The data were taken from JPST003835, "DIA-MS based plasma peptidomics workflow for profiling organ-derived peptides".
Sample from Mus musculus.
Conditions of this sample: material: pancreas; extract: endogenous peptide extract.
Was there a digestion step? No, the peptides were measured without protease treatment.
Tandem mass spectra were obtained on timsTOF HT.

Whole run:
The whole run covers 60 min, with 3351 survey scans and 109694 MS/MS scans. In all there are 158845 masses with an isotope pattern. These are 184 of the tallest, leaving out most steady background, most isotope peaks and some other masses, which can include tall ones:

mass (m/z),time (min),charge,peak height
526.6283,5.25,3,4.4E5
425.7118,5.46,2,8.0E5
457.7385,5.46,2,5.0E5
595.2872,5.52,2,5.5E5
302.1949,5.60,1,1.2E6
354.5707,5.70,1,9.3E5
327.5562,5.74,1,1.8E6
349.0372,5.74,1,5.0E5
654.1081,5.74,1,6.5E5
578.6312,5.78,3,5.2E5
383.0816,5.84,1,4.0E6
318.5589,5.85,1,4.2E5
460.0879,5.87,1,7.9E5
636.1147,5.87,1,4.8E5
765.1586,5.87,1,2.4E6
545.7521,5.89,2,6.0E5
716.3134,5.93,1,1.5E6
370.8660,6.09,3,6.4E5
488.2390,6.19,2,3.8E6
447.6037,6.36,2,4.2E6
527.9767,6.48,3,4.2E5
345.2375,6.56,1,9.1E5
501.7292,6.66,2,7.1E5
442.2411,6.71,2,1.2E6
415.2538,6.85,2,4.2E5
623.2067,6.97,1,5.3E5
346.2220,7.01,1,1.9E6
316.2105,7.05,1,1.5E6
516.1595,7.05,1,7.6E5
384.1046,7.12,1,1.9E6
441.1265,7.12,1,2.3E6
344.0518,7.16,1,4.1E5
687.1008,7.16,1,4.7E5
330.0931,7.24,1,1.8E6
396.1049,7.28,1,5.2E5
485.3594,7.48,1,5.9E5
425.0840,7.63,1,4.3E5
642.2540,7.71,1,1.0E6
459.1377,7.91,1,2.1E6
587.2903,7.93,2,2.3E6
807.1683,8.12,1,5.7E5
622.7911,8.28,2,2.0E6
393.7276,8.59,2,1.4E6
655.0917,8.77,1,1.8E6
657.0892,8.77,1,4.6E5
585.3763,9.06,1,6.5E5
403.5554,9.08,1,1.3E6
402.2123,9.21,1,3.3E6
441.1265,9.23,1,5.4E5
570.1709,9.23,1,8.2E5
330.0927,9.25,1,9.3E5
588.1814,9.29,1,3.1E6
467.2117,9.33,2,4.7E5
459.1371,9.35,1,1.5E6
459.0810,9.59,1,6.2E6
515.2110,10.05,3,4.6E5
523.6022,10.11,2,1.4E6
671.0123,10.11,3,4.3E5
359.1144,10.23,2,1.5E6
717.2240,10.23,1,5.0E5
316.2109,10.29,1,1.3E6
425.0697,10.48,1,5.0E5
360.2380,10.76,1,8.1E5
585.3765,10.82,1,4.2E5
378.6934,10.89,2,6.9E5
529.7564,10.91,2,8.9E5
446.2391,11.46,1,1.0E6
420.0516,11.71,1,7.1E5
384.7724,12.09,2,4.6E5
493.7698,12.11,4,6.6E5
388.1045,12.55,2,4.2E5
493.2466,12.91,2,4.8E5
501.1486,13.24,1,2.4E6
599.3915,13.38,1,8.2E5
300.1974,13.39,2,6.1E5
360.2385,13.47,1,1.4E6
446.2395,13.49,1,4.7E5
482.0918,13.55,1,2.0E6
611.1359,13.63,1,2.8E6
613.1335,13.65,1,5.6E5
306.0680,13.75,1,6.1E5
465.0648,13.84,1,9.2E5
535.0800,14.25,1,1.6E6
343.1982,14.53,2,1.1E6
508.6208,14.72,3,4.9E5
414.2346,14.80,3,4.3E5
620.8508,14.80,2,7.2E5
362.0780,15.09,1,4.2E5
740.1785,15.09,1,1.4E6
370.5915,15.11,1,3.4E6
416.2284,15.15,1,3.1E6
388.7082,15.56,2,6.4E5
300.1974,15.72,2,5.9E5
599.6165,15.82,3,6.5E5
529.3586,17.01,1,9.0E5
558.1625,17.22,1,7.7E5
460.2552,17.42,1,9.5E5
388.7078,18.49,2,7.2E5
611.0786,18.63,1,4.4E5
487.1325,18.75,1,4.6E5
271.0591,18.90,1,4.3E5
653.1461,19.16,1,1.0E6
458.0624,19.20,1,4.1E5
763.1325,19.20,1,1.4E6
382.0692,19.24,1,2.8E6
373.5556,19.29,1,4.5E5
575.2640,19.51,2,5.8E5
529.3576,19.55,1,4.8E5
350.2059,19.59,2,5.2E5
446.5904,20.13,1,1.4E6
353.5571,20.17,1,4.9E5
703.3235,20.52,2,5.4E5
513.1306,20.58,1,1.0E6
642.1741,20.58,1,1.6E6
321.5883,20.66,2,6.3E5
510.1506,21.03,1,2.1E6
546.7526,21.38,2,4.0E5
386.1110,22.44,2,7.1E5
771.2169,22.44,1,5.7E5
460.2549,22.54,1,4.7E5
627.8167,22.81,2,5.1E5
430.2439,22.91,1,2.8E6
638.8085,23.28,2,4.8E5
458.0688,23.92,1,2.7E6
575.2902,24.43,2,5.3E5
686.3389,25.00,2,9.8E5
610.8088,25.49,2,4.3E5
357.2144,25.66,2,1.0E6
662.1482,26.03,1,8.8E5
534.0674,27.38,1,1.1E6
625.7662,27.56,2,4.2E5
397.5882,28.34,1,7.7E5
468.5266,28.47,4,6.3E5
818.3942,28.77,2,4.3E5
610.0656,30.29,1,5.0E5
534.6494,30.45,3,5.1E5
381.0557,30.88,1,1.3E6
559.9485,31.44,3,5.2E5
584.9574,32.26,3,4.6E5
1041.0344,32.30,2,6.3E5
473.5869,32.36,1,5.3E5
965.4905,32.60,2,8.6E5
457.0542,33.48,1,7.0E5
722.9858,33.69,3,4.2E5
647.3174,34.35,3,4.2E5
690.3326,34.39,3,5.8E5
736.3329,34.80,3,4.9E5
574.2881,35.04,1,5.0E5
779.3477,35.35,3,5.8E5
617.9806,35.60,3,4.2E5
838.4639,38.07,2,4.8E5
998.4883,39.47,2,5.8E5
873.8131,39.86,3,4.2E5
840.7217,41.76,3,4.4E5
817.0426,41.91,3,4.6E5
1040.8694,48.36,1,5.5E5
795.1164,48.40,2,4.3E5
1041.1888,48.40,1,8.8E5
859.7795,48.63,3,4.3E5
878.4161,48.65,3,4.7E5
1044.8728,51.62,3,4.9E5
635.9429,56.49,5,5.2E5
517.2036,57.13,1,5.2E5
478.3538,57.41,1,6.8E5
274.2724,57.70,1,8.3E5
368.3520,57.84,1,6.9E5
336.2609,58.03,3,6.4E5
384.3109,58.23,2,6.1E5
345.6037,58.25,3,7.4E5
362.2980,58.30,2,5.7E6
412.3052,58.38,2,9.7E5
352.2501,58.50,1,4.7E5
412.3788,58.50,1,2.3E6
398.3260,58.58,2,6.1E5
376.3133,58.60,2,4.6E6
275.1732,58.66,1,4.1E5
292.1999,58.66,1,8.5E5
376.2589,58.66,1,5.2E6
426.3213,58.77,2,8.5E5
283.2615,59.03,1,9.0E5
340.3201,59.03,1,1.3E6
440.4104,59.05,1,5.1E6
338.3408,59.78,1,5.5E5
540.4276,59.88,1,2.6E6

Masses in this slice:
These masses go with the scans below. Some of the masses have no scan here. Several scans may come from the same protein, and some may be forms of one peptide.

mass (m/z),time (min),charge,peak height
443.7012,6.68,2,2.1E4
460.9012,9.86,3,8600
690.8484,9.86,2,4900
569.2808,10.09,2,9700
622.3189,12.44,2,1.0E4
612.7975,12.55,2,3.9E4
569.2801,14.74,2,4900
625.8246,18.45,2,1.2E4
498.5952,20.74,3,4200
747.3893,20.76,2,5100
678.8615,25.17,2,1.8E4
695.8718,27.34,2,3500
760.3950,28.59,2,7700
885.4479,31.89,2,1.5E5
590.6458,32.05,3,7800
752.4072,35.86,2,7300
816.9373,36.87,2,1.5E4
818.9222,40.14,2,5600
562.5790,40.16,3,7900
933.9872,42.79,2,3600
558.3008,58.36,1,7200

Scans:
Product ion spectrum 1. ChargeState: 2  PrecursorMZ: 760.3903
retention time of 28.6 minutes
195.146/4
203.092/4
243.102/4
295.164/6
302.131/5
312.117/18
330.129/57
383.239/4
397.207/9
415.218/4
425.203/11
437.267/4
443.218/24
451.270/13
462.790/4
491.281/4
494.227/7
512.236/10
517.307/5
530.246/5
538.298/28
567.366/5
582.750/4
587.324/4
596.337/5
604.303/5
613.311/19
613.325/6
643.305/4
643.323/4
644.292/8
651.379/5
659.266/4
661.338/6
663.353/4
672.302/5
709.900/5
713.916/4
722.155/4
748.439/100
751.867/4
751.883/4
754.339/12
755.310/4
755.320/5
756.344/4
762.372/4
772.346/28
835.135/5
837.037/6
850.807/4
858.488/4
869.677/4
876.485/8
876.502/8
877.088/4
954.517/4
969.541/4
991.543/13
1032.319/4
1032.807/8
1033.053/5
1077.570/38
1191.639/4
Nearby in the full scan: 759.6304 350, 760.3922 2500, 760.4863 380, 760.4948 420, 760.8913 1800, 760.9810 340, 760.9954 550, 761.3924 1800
Labelled peaks: y2 at 295.164; y3 at 451.270; y4 at 538.298; y5 at 651.379; y6 at 748.439; y7 at 876.502; y9 at 1077.570; b3 at 330.129; b4 at 443.218; b5 at 530.246; b6 at 644.292; b7 at 772.346; b11^2 at 613.311; y7-H2O at 858.488; y10-NH3^2 at 587.324; b3-H2O at 312.117; b4-H2O at 425.203; b5-H2O at 512.236; b7-H2O at 754.339; b7-NH3 at 755.320; b11-H2O^2 at 604.303; b12-NH3^2 at 661.338; a3 at 302.131; a4 at 415.218; prec-NH3^2 at 751.883
Ranking:
1. EAEISNQPLSRLY - 99%
Source protein: CUB and zona pellucida-like domain-containing protein 1 (Cuzd1, P70412)

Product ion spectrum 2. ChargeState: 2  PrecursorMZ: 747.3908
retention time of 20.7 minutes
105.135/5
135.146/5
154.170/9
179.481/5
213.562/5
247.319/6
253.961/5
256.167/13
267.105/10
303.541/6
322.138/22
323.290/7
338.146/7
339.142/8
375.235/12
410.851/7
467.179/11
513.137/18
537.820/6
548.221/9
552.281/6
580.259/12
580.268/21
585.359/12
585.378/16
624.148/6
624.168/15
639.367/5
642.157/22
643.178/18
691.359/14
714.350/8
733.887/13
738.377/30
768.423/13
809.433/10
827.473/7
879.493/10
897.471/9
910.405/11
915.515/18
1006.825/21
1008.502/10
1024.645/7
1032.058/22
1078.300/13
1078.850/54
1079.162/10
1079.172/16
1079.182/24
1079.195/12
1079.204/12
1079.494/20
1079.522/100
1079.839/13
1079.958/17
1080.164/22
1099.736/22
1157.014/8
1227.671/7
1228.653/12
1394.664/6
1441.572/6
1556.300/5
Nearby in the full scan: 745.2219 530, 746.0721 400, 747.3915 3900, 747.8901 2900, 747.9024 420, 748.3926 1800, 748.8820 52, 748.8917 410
Labelled peaks: y3 at 375.235; y5 at 585.378; y7 at 827.473; y11 at 1227.671; b2 at 267.105; b3 at 338.146; b5 at 580.268; y8-NH3 at 897.471; a5 at 552.281
Ranking:
1. HEAEISNQPLSRL - 90%
Source protein: CUB and zona pellucida-like domain-containing protein 1 (Cuzd1, P70412)

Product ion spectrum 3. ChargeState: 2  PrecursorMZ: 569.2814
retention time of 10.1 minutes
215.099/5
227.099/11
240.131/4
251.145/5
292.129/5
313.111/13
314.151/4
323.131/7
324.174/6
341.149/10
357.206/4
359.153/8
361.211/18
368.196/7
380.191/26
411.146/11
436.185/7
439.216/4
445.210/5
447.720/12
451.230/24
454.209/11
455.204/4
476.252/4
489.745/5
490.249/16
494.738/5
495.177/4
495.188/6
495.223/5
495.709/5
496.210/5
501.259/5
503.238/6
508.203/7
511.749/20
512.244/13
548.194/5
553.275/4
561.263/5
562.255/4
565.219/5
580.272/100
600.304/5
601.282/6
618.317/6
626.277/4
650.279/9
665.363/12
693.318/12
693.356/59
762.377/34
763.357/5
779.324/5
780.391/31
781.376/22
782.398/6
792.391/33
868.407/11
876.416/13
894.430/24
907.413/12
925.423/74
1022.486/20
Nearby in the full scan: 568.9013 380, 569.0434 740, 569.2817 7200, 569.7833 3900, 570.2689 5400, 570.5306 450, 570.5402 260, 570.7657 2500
Labelled peaks: b3 at 380.191; b4 at 451.230; b5 at 580.272; b6 at 693.356; b7 at 780.391; b8 at 894.430; b8^2 at 447.720; b9 at 1022.486; b9^2 at 511.749; y2-NH3 at 227.099; y3-NH3 at 341.149; b5-H2O at 562.255; b7-H2O at 762.377; b8-H2O at 876.416; b9-NH3^2 at 503.238; a6 at 665.363
Ranking:
1. IHEAEISNQP - 99%
Source protein: CUB and zona pellucida-like domain-containing protein 1 (Cuzd1, P70412)
Further peaks fit a co-eluting peptide: DVGSYQEKVD/2 at m/z 570.27, with b4 at 359.153; y3 at 361.211; y4 at 490.249; b6 at 650.279; b7 at 779.324; y6 at 781.376; y7 at 868.407; b8 at 907.413; y8 at 925.423

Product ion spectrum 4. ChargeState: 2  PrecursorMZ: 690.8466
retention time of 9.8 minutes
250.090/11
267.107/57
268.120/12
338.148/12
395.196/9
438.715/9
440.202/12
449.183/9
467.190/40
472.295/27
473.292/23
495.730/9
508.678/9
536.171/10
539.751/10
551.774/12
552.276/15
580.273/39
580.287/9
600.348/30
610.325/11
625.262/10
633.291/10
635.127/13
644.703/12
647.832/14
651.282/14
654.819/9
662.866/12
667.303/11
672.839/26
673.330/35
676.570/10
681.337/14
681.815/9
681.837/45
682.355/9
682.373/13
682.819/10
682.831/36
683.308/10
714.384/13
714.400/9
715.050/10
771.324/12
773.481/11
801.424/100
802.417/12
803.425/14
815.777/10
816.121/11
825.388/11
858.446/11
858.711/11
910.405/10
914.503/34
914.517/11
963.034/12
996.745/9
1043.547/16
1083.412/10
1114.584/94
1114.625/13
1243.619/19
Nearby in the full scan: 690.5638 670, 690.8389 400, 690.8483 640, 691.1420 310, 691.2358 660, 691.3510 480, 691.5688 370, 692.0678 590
Compared with scan 2, the neutral mass is about 113.09 Da lighter. Shared peaks include scan 2's b2, b3 and b5. Shifted by that mass: scan 2's y5 to 472.295 (y4 here), y7 to 714.384 (y6 here), y11 to 1114.584 (y10 here).
Labelled peaks: y4 at 472.295; y5 at 600.348; y6 at 714.384; y7 at 801.424; y8 at 914.503; y9 at 1043.547; y10 at 1114.584; y11 at 1243.619; b2 at 267.107; b3 at 338.148; b4 at 467.190; b5 at 580.273; b6 at 667.303; b4-H2O at 449.183; a5 at 552.276; prec-H2O^2 at 681.837
Ranking:
1. HEAEISNQPLSR - 99%
Source protein: CUB and zona pellucida-like domain-containing protein 1 (Cuzd1, P70412)

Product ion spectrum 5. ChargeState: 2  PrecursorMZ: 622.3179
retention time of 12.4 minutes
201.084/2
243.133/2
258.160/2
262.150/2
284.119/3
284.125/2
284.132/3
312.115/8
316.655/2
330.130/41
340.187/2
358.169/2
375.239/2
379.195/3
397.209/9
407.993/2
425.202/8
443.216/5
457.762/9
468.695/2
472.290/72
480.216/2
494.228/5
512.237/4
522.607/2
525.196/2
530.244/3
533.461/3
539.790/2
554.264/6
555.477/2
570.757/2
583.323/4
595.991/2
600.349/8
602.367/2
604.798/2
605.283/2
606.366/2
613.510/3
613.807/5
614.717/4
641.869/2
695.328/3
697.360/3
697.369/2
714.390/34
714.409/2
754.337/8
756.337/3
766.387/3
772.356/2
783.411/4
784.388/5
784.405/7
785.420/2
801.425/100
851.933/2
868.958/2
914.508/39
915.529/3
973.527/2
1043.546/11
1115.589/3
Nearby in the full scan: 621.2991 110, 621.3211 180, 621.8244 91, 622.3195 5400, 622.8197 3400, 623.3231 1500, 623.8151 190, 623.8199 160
Relative to scan 4, this peptide measures about 137.06 Da lighter. Shared peaks include that scan's y4, y5, y6, y7, y8 and y9. Moved by the same mass: scan 4's b3 to 201.084 (b2 here), b4 to 330.130 (b3 here), b5 to 443.216 (b4 here), b6 to 530.244 (b5 here).
Labelled peaks: y2 at 262.150; y3 at 375.239; y4 at 472.290; y5 at 600.349; y6 at 714.390; y7 at 801.425; y8 at 914.508; y8^2 at 457.762; y9 at 1043.546; b2 at 201.084; b3 at 330.130; b4 at 443.216; b5 at 530.244; b7 at 772.356; y5-NH3 at 583.323; y6-NH3 at 697.360; y7-H2O at 783.411; y7-NH3 at 784.388; b3-H2O at 312.115; b4-H2O at 425.202; b5-H2O at 512.237; b7-H2O at 754.337; prec-NH3^2 at 613.807; internal-EI at 243.133
Ranking:
1. EAEISNQPLSR - 99%
Source protein: CUB and zona pellucida-like domain-containing protein 1 (Cuzd1, P70412)

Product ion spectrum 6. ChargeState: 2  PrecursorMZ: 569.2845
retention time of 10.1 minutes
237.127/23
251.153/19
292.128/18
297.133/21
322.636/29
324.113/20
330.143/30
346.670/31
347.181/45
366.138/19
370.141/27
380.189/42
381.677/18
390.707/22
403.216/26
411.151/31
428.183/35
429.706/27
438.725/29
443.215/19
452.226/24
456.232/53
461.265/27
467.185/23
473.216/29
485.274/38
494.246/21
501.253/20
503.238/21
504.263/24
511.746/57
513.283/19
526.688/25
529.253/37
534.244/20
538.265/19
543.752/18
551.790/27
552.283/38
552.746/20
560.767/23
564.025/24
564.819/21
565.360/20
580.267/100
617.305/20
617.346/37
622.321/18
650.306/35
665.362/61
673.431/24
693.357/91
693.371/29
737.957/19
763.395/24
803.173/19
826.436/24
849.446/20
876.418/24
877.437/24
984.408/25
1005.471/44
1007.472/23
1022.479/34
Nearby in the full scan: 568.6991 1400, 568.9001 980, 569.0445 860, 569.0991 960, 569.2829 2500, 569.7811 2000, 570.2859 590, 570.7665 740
The same precursor as scan 3 and at about the same time. Shared peaks include that scan's b3, b5, b6, b9 and b9^2.
Labelled peaks: b2 at 251.153; b3 at 380.189; b5 at 580.267; b6 at 693.357; b6^2 at 347.181; b9 at 1022.479; b9^2 at 511.746; y4-NH3 at 428.183; b8-H2O at 876.418; b9-NH3 at 1005.471; b9-NH3^2 at 503.238; a6 at 665.362; prec-NH3^2 at 560.767; internal-EAEI at 443.215; internal-HEAE at 467.185
Ranking:
1. IHEAEISNQP - 85%
Source protein: CUB and zona pellucida-like domain-containing protein 1 (Cuzd1, P70412)

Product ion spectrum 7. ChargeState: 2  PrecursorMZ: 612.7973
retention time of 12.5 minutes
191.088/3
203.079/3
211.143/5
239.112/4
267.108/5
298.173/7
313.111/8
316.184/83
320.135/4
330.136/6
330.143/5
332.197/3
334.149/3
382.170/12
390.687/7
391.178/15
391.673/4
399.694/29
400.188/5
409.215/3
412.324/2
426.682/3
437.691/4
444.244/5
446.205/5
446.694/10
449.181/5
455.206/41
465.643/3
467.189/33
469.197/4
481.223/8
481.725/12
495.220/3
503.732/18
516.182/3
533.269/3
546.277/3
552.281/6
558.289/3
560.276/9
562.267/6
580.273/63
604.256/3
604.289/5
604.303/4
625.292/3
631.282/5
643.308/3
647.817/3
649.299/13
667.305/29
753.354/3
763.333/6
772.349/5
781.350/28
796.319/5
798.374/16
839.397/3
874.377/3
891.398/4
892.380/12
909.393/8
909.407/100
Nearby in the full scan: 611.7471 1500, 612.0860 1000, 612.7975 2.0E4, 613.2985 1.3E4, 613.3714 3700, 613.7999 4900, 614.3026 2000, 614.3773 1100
Relative to scan 4, the neutral mass is about 156.10 Da lighter. The peaks in common include that scan's b2, b4, b5 and b6. Shifted by that mass: that scan's y5 to 444.244 (y4 here), y6 to 558.289 (y5 here).
Labelled peaks: y3 at 316.184; y4 at 444.244; y5 at 558.289; b2 at 267.108; b4 at 467.189; b5 at 580.273; b6 at 667.305; b7 at 781.350; b7^2 at 391.178; b8 at 909.407; b8^2 at 455.206; b9^2 at 503.732; b10^2 at 560.276; y3-H2O at 298.173; b3-H2O at 320.135; b4-H2O at 449.181; b5-H2O at 562.267; b6-H2O at 649.299; b7-H2O at 763.333; b7-H2O^2 at 382.170; b8-H2O at 891.398; b8-NH3 at 892.380; b8-H2O^2 at 446.205; b8-NH3^2 at 446.694; b9-NH3^2 at 495.220; a2 at 239.112; a5 at 552.281; a7 at 753.354; prec-NH3^2 at 604.289; internal-PL at 211.143; internal-SNQ at 330.143
Ranking:
1. HEAEISNQPLS - 99%
Source protein: CUB and zona pellucida-like domain-containing protein 1 (Cuzd1, P70412)

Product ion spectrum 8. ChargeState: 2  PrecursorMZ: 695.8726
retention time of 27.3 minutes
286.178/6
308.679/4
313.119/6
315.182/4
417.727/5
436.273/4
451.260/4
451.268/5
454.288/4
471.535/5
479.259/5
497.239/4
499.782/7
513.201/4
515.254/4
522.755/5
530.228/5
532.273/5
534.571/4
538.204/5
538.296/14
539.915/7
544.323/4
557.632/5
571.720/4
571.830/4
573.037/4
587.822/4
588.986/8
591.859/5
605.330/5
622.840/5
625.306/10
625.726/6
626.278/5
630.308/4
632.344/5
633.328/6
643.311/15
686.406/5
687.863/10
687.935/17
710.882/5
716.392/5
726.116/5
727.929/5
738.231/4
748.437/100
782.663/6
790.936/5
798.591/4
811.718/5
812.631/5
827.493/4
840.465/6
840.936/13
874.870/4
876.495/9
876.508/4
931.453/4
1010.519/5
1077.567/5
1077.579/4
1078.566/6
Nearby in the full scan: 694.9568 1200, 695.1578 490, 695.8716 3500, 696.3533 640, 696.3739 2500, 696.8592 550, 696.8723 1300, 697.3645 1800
Relative to scan 1, the neutral mass is about 129.04 Da lighter. The peaks in common include scan 1's y3, y4, y6, y7 and y9. Moved by the same mass: scan 1's b6 to 515.254 (b5 here), b7 to 643.311 (b6 here).
Labelled peaks: y3 at 451.268; y4 at 538.296; y6 at 748.437; y7 at 876.495; y9 at 1077.567; b5 at 515.254; b6 at 643.311; b11^2 at 605.330; b5-H2O at 497.239; b6-H2O at 625.306; b6-NH3 at 626.278; b10-H2O at 1078.566; a3 at 286.178
Ranking:
1. AEISNQPLSRLY - 99%
Source protein: CUB and zona pellucida-like domain-containing protein 1 (Cuzd1, P70412)

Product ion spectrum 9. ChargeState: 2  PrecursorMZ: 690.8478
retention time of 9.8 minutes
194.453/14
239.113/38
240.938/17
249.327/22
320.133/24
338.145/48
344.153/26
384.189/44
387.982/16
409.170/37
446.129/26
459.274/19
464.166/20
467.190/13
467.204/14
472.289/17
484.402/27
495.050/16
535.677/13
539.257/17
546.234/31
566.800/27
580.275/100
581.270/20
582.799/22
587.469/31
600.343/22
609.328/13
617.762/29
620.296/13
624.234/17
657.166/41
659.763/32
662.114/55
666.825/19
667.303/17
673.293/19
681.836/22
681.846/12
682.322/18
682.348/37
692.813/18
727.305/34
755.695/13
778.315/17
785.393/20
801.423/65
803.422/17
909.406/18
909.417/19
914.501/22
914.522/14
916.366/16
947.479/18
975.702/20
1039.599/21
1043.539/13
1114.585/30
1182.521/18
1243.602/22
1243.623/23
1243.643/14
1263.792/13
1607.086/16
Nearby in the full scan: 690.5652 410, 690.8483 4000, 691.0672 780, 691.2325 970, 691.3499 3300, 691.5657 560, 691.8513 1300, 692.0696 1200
The same precursor as scan 4 and at about the same time. The peaks in common include that scan's b6, y4, y5, y7, y8, y9, y10 and y11.
Labelled peaks: y4 at 472.289; y5 at 600.343; y7 at 801.423; y8 at 914.501; y9 at 1043.539; y10 at 1114.585; y11 at 1243.623; b3 at 338.145; b4 at 467.190; b5 at 580.275; b6 at 667.303; b8 at 909.406; b3-H2O at 320.133; a2 at 239.113; prec-H2O^2 at 681.846; prec-NH3^2 at 682.322
Ranking:
1. HEAEISNQPLSR - 99%
Source protein: CUB and zona pellucida-like domain-containing protein 1 (Cuzd1, P70412)

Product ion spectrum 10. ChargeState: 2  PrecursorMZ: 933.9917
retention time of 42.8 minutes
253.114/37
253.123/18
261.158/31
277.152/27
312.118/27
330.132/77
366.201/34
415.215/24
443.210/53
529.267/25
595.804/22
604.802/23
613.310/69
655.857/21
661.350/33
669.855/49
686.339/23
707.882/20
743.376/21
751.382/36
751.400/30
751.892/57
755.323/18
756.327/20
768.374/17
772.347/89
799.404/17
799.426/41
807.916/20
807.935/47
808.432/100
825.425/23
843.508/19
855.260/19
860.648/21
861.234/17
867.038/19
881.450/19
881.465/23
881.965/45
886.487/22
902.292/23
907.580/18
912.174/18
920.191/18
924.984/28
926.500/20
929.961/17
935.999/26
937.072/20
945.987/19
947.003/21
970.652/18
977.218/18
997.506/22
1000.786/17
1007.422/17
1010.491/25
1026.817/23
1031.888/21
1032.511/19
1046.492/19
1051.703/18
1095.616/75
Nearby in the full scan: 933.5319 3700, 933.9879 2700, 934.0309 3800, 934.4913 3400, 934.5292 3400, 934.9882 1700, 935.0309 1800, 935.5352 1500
Compared with scan 1, the neutral mass is about 347.20 Da heavier. The peaks in common include that scan's b3, b4, b7 and b11^2.
Labelled peaks: y2 at 253.114; y3 at 366.201; y4 at 529.267; y9 at 1095.616; b3 at 330.132; b4 at 443.210; b7 at 772.347; b11^2 at 613.310; b12^2 at 669.855; b13^2 at 751.382; b14^2 at 807.935; b15^2 at 881.465; y14-NH3^2 at 825.425; b3-H2O at 312.118; b7-NH3 at 755.323; b11-NH3^2 at 604.802; b12-NH3^2 at 661.350; b14-NH3^2 at 799.404; a4 at 415.215; prec-H2O^2 at 924.984; internal-LF at 261.158; internal-LY at 277.152; b15^2 iso1 at 881.965
Ranking:
1. EAEISNQPLSRLYLFS - 90%
Source protein: CUB and zona pellucida-like domain-containing protein 1 (Cuzd1, P70412)

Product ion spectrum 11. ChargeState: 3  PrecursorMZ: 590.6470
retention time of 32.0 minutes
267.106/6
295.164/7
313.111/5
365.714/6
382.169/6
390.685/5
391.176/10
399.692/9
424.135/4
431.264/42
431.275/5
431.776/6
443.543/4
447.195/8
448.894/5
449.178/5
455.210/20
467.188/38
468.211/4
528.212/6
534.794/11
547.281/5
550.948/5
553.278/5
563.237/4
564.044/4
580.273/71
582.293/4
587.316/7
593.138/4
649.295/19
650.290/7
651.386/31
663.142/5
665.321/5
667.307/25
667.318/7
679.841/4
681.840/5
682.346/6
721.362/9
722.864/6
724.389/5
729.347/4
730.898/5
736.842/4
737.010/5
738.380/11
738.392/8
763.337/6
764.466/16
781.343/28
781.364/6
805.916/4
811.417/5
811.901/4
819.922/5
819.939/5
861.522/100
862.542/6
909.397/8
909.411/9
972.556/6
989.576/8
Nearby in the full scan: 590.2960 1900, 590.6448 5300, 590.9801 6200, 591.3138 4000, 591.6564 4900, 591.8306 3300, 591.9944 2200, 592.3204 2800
Compared with scan 2, this peptide measures about 276.15 Da heavier. Recurring here: that scan's b2 and b5. Shifted by that mass: that scan's y3 to 651.386 (y5 here), y5 to 861.522 (y7 here).
Labelled peaks: y2 at 295.164; y5 at 651.386; y6 at 764.466; y7 at 861.522; y7^2 at 431.264; y8 at 989.576; b2 at 267.106; b4 at 467.188; b5 at 580.273; b6 at 667.307; b7 at 781.343; b7^2 at 391.176; b8 at 909.411; b8^2 at 455.210; b12^2 at 681.840; b13^2 at 738.380; b14^2 at 819.922; y8-NH3 at 972.556; y10-NH3^2 at 587.316; b4-H2O at 449.178; b6-H2O at 649.295; b7-H2O at 763.337; b7-H2O^2 at 382.169; b14-NH3^2 at 811.417; b12^2 iso1 at 682.346
Ranking:
1. HEAEISNQPLSRLYL - 99%
Source protein: CUB and zona pellucida-like domain-containing protein 1 (Cuzd1, P70412)

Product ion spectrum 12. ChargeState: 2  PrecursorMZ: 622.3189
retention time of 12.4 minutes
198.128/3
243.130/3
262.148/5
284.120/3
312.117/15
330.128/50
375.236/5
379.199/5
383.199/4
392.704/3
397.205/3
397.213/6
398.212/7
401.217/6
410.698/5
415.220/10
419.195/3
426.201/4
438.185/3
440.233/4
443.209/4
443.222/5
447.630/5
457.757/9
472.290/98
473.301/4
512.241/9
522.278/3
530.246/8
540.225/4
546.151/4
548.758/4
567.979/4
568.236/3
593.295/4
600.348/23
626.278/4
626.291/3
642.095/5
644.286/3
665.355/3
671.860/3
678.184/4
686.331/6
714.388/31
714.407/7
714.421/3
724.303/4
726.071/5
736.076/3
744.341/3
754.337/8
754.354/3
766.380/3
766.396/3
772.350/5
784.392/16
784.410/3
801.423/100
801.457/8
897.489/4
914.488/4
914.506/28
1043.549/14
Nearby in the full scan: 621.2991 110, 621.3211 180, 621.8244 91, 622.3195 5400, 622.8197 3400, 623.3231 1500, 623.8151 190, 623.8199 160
The same precursor as scan 5 and at about the same time. Shared peaks include scan 5's y3, y4, y5, y6, y7, y8, y8^2 and y9.
Labelled peaks: y2 at 262.148; y3 at 375.236; y4 at 472.290; y5 at 600.348; y6 at 714.388; y7 at 801.423; y7^2 at 401.217; y8 at 914.506; y8^2 at 457.757; y9 at 1043.549; y9^2 at 522.278; b3 at 330.128; b4 at 443.209; b5 at 530.246; b6 at 644.286; b7 at 772.350; y7-NH3 at 784.392; y7-NH3^2 at 392.704; y8-NH3 at 897.489; b3-H2O at 312.117; b5-H2O at 512.241; b6-H2O at 626.278; b7-H2O at 754.337; a4 at 415.220; internal-ISNQ at 443.222
Ranking:
1. EAEISNQPLSR - 99%
Source protein: CUB and zona pellucida-like domain-containing protein 1 (Cuzd1, P70412)

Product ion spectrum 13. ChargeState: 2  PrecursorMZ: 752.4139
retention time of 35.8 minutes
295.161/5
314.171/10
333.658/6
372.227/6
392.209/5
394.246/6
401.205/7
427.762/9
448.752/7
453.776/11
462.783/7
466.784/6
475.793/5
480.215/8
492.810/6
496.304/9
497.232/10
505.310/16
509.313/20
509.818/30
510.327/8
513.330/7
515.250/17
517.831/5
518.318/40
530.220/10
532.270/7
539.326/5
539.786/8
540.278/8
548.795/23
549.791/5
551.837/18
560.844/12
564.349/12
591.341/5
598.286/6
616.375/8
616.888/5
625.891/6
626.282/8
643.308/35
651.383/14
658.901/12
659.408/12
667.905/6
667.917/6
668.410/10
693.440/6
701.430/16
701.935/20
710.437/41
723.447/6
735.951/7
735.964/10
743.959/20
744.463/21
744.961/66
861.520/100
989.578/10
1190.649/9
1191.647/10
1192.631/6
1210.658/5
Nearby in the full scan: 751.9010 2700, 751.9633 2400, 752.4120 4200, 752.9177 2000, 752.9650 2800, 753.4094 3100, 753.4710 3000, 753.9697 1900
Against scan 8, this peptide measures about 113.08 Da heavier. Recurring here: that scan's b5 and b6. Moved by the same mass: scan 8's y3 to 564.349 (y4 here), y4 to 651.383 (y5 here), y6 to 861.520 (y7 here), y7 to 989.578 (y8 here), y9 to 1190.649 (y10 here).
Labelled peaks: y2 at 295.161; y4 at 564.349; y5 at 651.383; y7 at 861.520; y8 at 989.578; y10 at 1190.649; b3 at 314.171; b4 at 401.205; b5 at 515.250; b6 at 643.308; b10^2 at 548.795; b5-H2O at 497.232; b6-NH3 at 626.282; b10-H2O^2 at 539.786; b10-NH3^2 at 540.278; b11-H2O at 1191.647; b11-NH3 at 1192.631
Ranking:
1. AEISNQPLSRLYL - 99%
Source protein: CUB and zona pellucida-like domain-containing protein 1 (Cuzd1, P70412)

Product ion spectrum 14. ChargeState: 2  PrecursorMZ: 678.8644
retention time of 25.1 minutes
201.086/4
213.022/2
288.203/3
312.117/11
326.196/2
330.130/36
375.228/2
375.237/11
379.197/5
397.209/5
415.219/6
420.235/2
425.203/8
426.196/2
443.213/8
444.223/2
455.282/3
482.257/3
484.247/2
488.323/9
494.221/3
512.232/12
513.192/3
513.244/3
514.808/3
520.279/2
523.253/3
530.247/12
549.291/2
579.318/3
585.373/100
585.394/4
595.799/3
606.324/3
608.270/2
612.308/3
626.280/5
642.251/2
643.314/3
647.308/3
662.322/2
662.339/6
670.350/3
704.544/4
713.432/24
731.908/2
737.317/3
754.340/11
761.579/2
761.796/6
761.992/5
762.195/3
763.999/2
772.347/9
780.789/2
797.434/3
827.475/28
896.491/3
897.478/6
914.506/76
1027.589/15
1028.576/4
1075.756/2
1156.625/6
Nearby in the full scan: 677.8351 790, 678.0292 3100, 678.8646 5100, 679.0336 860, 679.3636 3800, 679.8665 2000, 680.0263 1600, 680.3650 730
Against scan 12, the neutral mass is about 113.09 Da heavier. Recurring here: scan 12's b3, b4, b5 and b7. Shifted by that mass: scan 12's y2 to 375.237 (y3 here), y3 to 488.323 (y4 here), y4 to 585.373 (y5 here), y5 to 713.432 (y6 here), y6 to 827.475 (y7 here).
Labelled peaks: y2 at 288.203; y3 at 375.237; y4 at 488.323; y5 at 585.373; y6 at 713.432; y7 at 827.475; y8 at 914.506; y9 at 1027.589; y10 at 1156.625; b2 at 201.086; b3 at 330.130; b4 at 443.213; b5 at 530.247; b7 at 772.347; y8-H2O at 896.491; y8-NH3 at 897.478; b3-H2O at 312.117; b4-H2O at 425.203; b5-H2O at 512.232; b6-H2O at 626.280; b7-H2O at 754.340; a4 at 415.219; prec-NH3^2 at 670.350
Ranking:
1. EAEISNQPLSRL - 99%
Source protein: CUB and zona pellucida-like domain-containing protein 1 (Cuzd1, P70412)

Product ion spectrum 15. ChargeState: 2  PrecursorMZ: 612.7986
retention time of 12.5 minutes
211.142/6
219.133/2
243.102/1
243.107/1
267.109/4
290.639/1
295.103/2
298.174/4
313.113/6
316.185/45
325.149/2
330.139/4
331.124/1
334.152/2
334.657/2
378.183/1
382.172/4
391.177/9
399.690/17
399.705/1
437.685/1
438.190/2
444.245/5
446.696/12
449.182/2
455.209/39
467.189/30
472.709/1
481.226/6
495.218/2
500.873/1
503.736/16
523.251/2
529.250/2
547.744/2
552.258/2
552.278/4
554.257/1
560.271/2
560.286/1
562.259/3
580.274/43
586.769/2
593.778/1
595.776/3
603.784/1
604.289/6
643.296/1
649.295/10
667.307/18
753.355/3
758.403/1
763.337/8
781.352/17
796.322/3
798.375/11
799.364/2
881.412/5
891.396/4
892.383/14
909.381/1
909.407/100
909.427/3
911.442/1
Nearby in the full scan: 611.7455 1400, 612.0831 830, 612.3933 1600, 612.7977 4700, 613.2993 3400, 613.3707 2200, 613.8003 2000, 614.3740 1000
Same precursor as scan 7 and at about the same time. Shared peaks include that scan's b7, b7^2, b8, b8^2, b9^2, b10^2, y3 and y4.
Labelled peaks: y2 at 219.133; y3 at 316.185; y4 at 444.245; y7 at 758.403; b2 at 267.109; b4 at 467.189; b5 at 580.274; b5^2 at 290.639; b6 at 667.307; b6^2 at 334.152; b7 at 781.352; b7^2 at 391.177; b8 at 909.407; b8^2 at 455.209; b9^2 at 503.736; b10^2 at 560.271; y3-H2O at 298.174; b4-H2O at 449.182; b5-H2O at 562.259; b6-H2O at 649.295; b6-H2O^2 at 325.149; b7-H2O at 763.337; b7-H2O^2 at 382.172; b8-H2O at 891.396; b8-NH3 at 892.383; b8-NH3^2 at 446.696; b9-NH3^2 at 495.218; a5 at 552.278; a7 at 753.355; a8 at 881.412; prec-H2O^2 at 603.784; prec-NH3^2 at 604.289; internal-NQ at 243.107; internal-SNQ at 330.139
Ranking:
1. HEAEISNQPLS - 99%
Source protein: CUB and zona pellucida-like domain-containing protein 1 (Cuzd1, P70412)

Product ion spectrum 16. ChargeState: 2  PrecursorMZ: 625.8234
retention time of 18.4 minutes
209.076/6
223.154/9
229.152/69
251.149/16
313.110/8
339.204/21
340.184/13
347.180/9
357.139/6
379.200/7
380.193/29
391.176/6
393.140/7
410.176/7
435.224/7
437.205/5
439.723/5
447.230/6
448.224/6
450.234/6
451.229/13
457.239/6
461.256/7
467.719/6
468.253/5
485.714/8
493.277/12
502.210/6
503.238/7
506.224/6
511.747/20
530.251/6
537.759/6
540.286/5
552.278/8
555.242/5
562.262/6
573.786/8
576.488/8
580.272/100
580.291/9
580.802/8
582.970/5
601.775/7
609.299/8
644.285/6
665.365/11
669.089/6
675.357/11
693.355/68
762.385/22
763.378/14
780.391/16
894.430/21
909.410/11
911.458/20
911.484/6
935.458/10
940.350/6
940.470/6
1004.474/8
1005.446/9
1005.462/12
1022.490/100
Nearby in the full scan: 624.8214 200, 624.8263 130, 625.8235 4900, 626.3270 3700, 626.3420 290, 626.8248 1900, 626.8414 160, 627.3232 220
Against scan 6, the neutral mass is about 113.08 Da heavier. Recurring here: that scan's b2, b3, b5, b6, b6^2, b9 and b9^2.
Labelled peaks: y2 at 229.152; b2 at 251.149; b3 at 380.193; b4 at 451.229; b5 at 580.272; b6 at 693.355; b6^2 at 347.180; b7 at 780.391; b8 at 894.430; b9 at 1022.490; b9^2 at 511.747; y3-H2O at 339.204; y3-NH3 at 340.184; b5-H2O at 562.262; b7-H2O at 762.385; b9-H2O at 1004.474; b9-NH3 at 1005.462; b9-NH3^2 at 503.238; a2 at 223.154; a5 at 552.278; a6 at 665.365
Ranking:
1. IHEAEISNQPL - 99%
Source protein: CUB and zona pellucida-like domain-containing protein 1 (Cuzd1, P70412)

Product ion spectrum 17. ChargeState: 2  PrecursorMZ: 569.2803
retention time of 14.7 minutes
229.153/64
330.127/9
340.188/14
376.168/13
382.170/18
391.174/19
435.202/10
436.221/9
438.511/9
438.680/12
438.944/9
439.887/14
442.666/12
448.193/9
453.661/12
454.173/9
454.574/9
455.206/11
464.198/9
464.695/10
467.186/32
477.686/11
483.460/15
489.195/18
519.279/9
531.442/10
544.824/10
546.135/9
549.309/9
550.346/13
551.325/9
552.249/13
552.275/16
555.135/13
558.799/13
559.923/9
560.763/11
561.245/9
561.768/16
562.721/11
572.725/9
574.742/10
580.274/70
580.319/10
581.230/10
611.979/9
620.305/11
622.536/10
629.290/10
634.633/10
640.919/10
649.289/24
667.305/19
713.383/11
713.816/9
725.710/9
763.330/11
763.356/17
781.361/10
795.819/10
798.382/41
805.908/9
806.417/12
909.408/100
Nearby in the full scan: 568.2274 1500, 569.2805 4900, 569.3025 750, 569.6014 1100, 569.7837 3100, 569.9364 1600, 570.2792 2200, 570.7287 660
Compared with scan 7, this peptide measures about 87.03 Da lighter. Shared peaks include that scan's b4, b5, b6, b7, b7^2, b8 and b8^2. Shifted by that mass: that scan's y3 to 229.153 (y2 here).
Labelled peaks: y2 at 229.153; b4 at 467.186; b5 at 580.274; b6 at 667.305; b7 at 781.361; b7^2 at 391.174; b8 at 909.408; b8^2 at 455.206; y3-NH3 at 340.188; b6-H2O at 649.289; b7-H2O at 763.330; b7-H2O^2 at 382.170; a5 at 552.275; prec-NH3^2 at 560.763; internal-EAE at 330.127
Ranking:
1. HEAEISNQPL - 85%
Source protein: CUB and zona pellucida-like domain-containing protein 1 (Cuzd1, P70412)

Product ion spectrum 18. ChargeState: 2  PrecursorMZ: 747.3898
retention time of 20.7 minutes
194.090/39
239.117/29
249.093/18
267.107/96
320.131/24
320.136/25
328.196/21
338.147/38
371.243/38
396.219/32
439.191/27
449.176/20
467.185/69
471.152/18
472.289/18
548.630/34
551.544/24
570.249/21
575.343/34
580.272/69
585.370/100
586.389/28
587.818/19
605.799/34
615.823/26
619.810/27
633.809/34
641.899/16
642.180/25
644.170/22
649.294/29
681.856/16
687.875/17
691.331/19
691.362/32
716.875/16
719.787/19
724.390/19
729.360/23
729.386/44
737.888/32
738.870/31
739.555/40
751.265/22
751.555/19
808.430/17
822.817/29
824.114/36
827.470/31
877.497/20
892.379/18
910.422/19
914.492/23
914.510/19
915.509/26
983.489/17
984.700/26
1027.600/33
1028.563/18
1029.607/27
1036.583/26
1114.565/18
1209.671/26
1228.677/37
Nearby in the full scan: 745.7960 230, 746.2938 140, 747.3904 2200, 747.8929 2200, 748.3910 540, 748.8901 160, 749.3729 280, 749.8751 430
Same precursor as scan 2 and at about the same time. Recurring here: that scan's b2, b3, b5, y5 and y7.
Labelled peaks: y5 at 585.370; y7 at 827.470; y8 at 914.510; y9 at 1027.600; b2 at 267.107; b3 at 338.147; b4 at 467.185; b5 at 580.272; y11-H2O at 1209.671; b3-H2O at 320.136; b4-H2O at 449.176; b6-H2O at 649.294; b8-NH3 at 892.379; a2 at 239.117; a4 at 439.191; prec-NH3^2 at 738.870
Ranking:
1. HEAEISNQPLSRL - 99%
Source protein: CUB and zona pellucida-like domain-containing protein 1 (Cuzd1, P70412)

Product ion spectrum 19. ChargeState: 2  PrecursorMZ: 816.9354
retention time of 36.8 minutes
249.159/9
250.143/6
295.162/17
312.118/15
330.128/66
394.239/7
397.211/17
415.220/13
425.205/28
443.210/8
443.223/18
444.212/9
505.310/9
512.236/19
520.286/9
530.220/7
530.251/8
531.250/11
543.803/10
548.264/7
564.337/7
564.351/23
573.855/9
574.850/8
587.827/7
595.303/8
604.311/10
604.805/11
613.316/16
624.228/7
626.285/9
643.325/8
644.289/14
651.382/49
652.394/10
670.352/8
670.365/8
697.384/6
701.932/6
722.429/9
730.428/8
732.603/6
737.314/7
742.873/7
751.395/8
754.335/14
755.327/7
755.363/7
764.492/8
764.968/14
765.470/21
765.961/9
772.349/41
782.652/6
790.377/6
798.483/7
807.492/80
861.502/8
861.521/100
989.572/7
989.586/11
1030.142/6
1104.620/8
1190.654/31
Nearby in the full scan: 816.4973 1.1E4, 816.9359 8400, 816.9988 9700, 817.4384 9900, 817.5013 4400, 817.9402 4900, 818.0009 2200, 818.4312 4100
Against scan 1, the neutral mass is about 113.09 Da heavier. Shared peaks include that scan's b3, b4, b5, b6, b7 and b11^2. Moved by the same mass: scan 1's y3 to 564.351 (y4 here), y4 to 651.382 (y5 here), y6 to 861.521 (y7 here), y7 to 989.572 (y8 here), y9 to 1190.654 (y10 here).
Labelled peaks: y2 at 295.162; y4 at 564.351; y5 at 651.382; y7 at 861.521; y8 at 989.572; y10 at 1190.654; b3 at 330.128; b4 at 443.210; b5 at 530.251; b6 at 644.289; b7 at 772.349; b11^2 at 613.316; b13^2 at 751.395; y9-NH3^2 at 543.803; b3-H2O at 312.118; b4-H2O at 425.205; b5-H2O at 512.236; b6-H2O at 626.285; b7-H2O at 754.335; b7-NH3 at 755.327; b11-H2O^2 at 604.311; b11-NH3^2 at 604.805; b13-NH3^2 at 742.873; a4 at 415.220; internal-ISNQ at 443.223; internal-EISN at 444.212; internal-SRLY at 520.286; internal-PLSRLY at 730.428
Ranking:
1. EAEISNQPLSRLYL - 99%
Source protein: CUB and zona pellucida-like domain-containing protein 1 (Cuzd1, P70412)

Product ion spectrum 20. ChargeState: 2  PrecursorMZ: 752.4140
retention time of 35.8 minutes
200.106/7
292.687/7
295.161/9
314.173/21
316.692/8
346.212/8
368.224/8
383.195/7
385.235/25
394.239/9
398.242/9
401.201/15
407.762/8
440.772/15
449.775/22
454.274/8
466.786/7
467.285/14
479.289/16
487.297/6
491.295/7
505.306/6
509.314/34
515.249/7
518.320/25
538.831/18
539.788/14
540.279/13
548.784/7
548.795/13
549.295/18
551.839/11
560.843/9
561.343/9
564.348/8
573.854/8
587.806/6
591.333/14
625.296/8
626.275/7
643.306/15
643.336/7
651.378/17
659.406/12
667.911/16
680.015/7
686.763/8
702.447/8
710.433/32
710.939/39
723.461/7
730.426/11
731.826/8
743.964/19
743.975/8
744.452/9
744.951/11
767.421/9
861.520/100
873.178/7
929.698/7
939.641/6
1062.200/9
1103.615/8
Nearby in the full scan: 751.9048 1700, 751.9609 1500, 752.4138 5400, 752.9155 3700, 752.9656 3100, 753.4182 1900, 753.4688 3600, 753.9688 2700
Same precursor as scan 13 and at about the same time. The peaks in common include that scan's b4, b5, b6, b10^2, y2, y4, y5 and y7.
Labelled peaks: y2 at 295.161; y4 at 564.348; y5 at 651.378; y7 at 861.520; y9 at 1103.615; b3 at 314.173; b4 at 401.201; b5 at 515.249; b6 at 643.306; b10^2 at 548.795; b4-H2O at 383.195; b6-H2O at 625.296; b6-NH3 at 626.275; b10-H2O^2 at 539.788; b10-NH3^2 at 540.279; internal-PLSR at 454.274; internal-PLSRLY at 730.426
Ranking:
1. AEISNQPLSRLYL - 99%
Source protein: CUB and zona pellucida-like domain-containing protein 1 (Cuzd1, P70412)

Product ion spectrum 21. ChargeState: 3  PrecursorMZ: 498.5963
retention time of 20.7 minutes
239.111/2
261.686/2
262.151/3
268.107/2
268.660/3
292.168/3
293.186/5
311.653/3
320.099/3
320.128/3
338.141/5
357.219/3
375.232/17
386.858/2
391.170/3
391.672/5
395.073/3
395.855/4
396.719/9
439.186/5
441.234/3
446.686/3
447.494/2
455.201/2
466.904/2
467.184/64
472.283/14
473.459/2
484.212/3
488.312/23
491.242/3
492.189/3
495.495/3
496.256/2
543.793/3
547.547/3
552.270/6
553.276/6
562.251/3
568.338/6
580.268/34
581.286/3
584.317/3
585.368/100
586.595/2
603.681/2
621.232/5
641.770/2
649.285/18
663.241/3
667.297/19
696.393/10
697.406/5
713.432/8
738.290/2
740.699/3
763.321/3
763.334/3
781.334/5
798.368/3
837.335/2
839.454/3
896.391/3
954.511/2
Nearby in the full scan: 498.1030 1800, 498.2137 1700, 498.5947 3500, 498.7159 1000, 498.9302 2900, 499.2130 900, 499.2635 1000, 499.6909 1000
The same neutral mass as scan 2, at another charge and at about the same time. Recurring here: that scan's b3, b5, y3 and y5.
Labelled peaks: y3 at 375.232; y4 at 488.312; y5 at 585.368; y5^2 at 293.186; y6 at 713.432; y6^2 at 357.219; b3 at 338.141; b4 at 467.184; b5 at 580.268; b6 at 667.297; b7 at 781.334; b7^2 at 391.170; b8^2 at 455.201; y5-NH3 at 568.338; y6-NH3 at 696.393; b3-H2O at 320.128; b5-H2O at 562.251; b6-H2O at 649.285; b7-H2O at 763.334; b8-NH3^2 at 446.686; a2 at 239.111; a4 at 439.186; a5 at 552.270
Ranking:
1. HEAEISNQPLSRL - 99%
Source protein: CUB and zona pellucida-like domain-containing protein 1 (Cuzd1, P70412)

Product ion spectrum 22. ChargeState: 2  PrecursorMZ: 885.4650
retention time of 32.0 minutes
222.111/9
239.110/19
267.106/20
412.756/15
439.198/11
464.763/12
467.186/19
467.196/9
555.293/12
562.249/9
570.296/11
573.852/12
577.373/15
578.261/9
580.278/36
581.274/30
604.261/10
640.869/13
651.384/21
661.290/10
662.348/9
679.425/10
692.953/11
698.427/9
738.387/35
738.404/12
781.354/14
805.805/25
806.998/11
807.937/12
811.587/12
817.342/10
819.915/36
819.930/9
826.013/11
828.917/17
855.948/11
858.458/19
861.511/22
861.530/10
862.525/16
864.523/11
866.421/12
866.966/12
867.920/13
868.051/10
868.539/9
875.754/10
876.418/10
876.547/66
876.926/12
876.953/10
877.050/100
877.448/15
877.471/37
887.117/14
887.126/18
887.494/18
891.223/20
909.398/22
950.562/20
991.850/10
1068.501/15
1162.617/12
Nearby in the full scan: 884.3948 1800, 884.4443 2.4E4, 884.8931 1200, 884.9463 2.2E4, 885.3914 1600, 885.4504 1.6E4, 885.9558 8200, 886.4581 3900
Same neutral mass as scan 11, in a different charge state and at about the same time. Recurring here: scan 11's b4, b5, b7, b8, b13^2, b14^2, y5 and y7.
Labelled peaks: y5 at 651.384; y7 at 861.511; b2 at 267.106; b4 at 467.186; b5 at 580.278; b7 at 781.354; b8 at 909.398; b13^2 at 738.387; b14^2 at 819.915; y14-H2O^2 at 807.937; a2 at 239.110; prec-NH3^2 at 876.953; prec-NH3^2 iso1 at 877.448
Ranking:
1. HEAEISNQPLSRLYL - 99%
Source protein: CUB and zona pellucida-like domain-containing protein 1 (Cuzd1, P70412)

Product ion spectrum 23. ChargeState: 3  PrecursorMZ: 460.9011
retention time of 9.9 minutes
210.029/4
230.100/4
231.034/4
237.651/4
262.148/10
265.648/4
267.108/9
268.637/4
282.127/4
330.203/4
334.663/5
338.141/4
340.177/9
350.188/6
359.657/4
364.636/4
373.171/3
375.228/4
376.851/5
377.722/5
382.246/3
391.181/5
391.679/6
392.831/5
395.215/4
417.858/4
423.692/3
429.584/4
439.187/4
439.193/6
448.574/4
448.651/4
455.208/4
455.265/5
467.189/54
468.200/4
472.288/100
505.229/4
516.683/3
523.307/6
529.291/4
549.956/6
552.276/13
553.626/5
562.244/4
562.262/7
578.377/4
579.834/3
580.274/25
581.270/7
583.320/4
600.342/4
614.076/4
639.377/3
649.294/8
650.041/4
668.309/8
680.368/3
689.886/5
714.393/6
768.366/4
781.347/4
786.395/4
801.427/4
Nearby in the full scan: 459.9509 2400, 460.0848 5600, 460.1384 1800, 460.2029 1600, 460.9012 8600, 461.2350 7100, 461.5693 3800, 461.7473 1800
The same neutral mass as scan 9, in a different charge state and at about the same time. Shared peaks include scan 9's b3, b4, b5, y4, y5 and y7.
Labelled peaks: y2 at 262.148; y3 at 375.228; y4 at 472.288; y5 at 600.342; y6 at 714.393; y7 at 801.427; b2 at 267.108; b3 at 338.141; b4 at 467.189; b5 at 580.274; b7 at 781.347; b7^2 at 391.181; b8^2 at 455.208; y4-NH3 at 455.265; y5-NH3 at 583.320; b5-H2O at 562.262; b6-H2O at 649.294; a4 at 439.193; a5 at 552.276
Ranking:
1. HEAEISNQPLSR - 99%
Source protein: CUB and zona pellucida-like domain-containing protein 1 (Cuzd1, P70412)

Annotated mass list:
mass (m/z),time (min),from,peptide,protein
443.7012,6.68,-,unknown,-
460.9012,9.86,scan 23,HEAEISNQPLSR,Cuzd1
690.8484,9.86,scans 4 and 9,HEAEISNQPLSR,Cuzd1
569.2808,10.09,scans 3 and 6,IHEAEISNQP,Cuzd1
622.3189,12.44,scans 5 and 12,EAEISNQPLSR,Cuzd1
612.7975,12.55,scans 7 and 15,HEAEISNQPLS,Cuzd1
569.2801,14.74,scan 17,HEAEISNQPL,Cuzd1
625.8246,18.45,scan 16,IHEAEISNQPL,Cuzd1
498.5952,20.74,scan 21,HEAEISNQPLSRL,Cuzd1
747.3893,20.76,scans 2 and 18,HEAEISNQPLSRL,Cuzd1
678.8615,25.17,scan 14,EAEISNQPLSRL,Cuzd1
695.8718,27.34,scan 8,AEISNQPLSRLY,Cuzd1
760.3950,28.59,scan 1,EAEISNQPLSRLY,Cuzd1
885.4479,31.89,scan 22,HEAEISNQPLSRLYL,Cuzd1
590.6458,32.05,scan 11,HEAEISNQPLSRLYL,Cuzd1
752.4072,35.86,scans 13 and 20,AEISNQPLSRLYL,Cuzd1
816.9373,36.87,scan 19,EAEISNQPLSRLYL,Cuzd1
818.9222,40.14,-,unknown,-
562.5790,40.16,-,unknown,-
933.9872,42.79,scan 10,EAEISNQPLSRLYLFS,Cuzd1
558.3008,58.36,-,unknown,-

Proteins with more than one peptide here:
- Scans 1, 2, 3, 4, 5, 6, 7, 8, 9, 10, 11, 12, 13, 14, 15, 16, 17, 18, 19, 20, 21, 22 and 23: 14 peptides of CUB and zona pellucida-like domain-containing protein 1 (Cuzd1, P70412). These scans cover residues 556-573 of its 607 residues.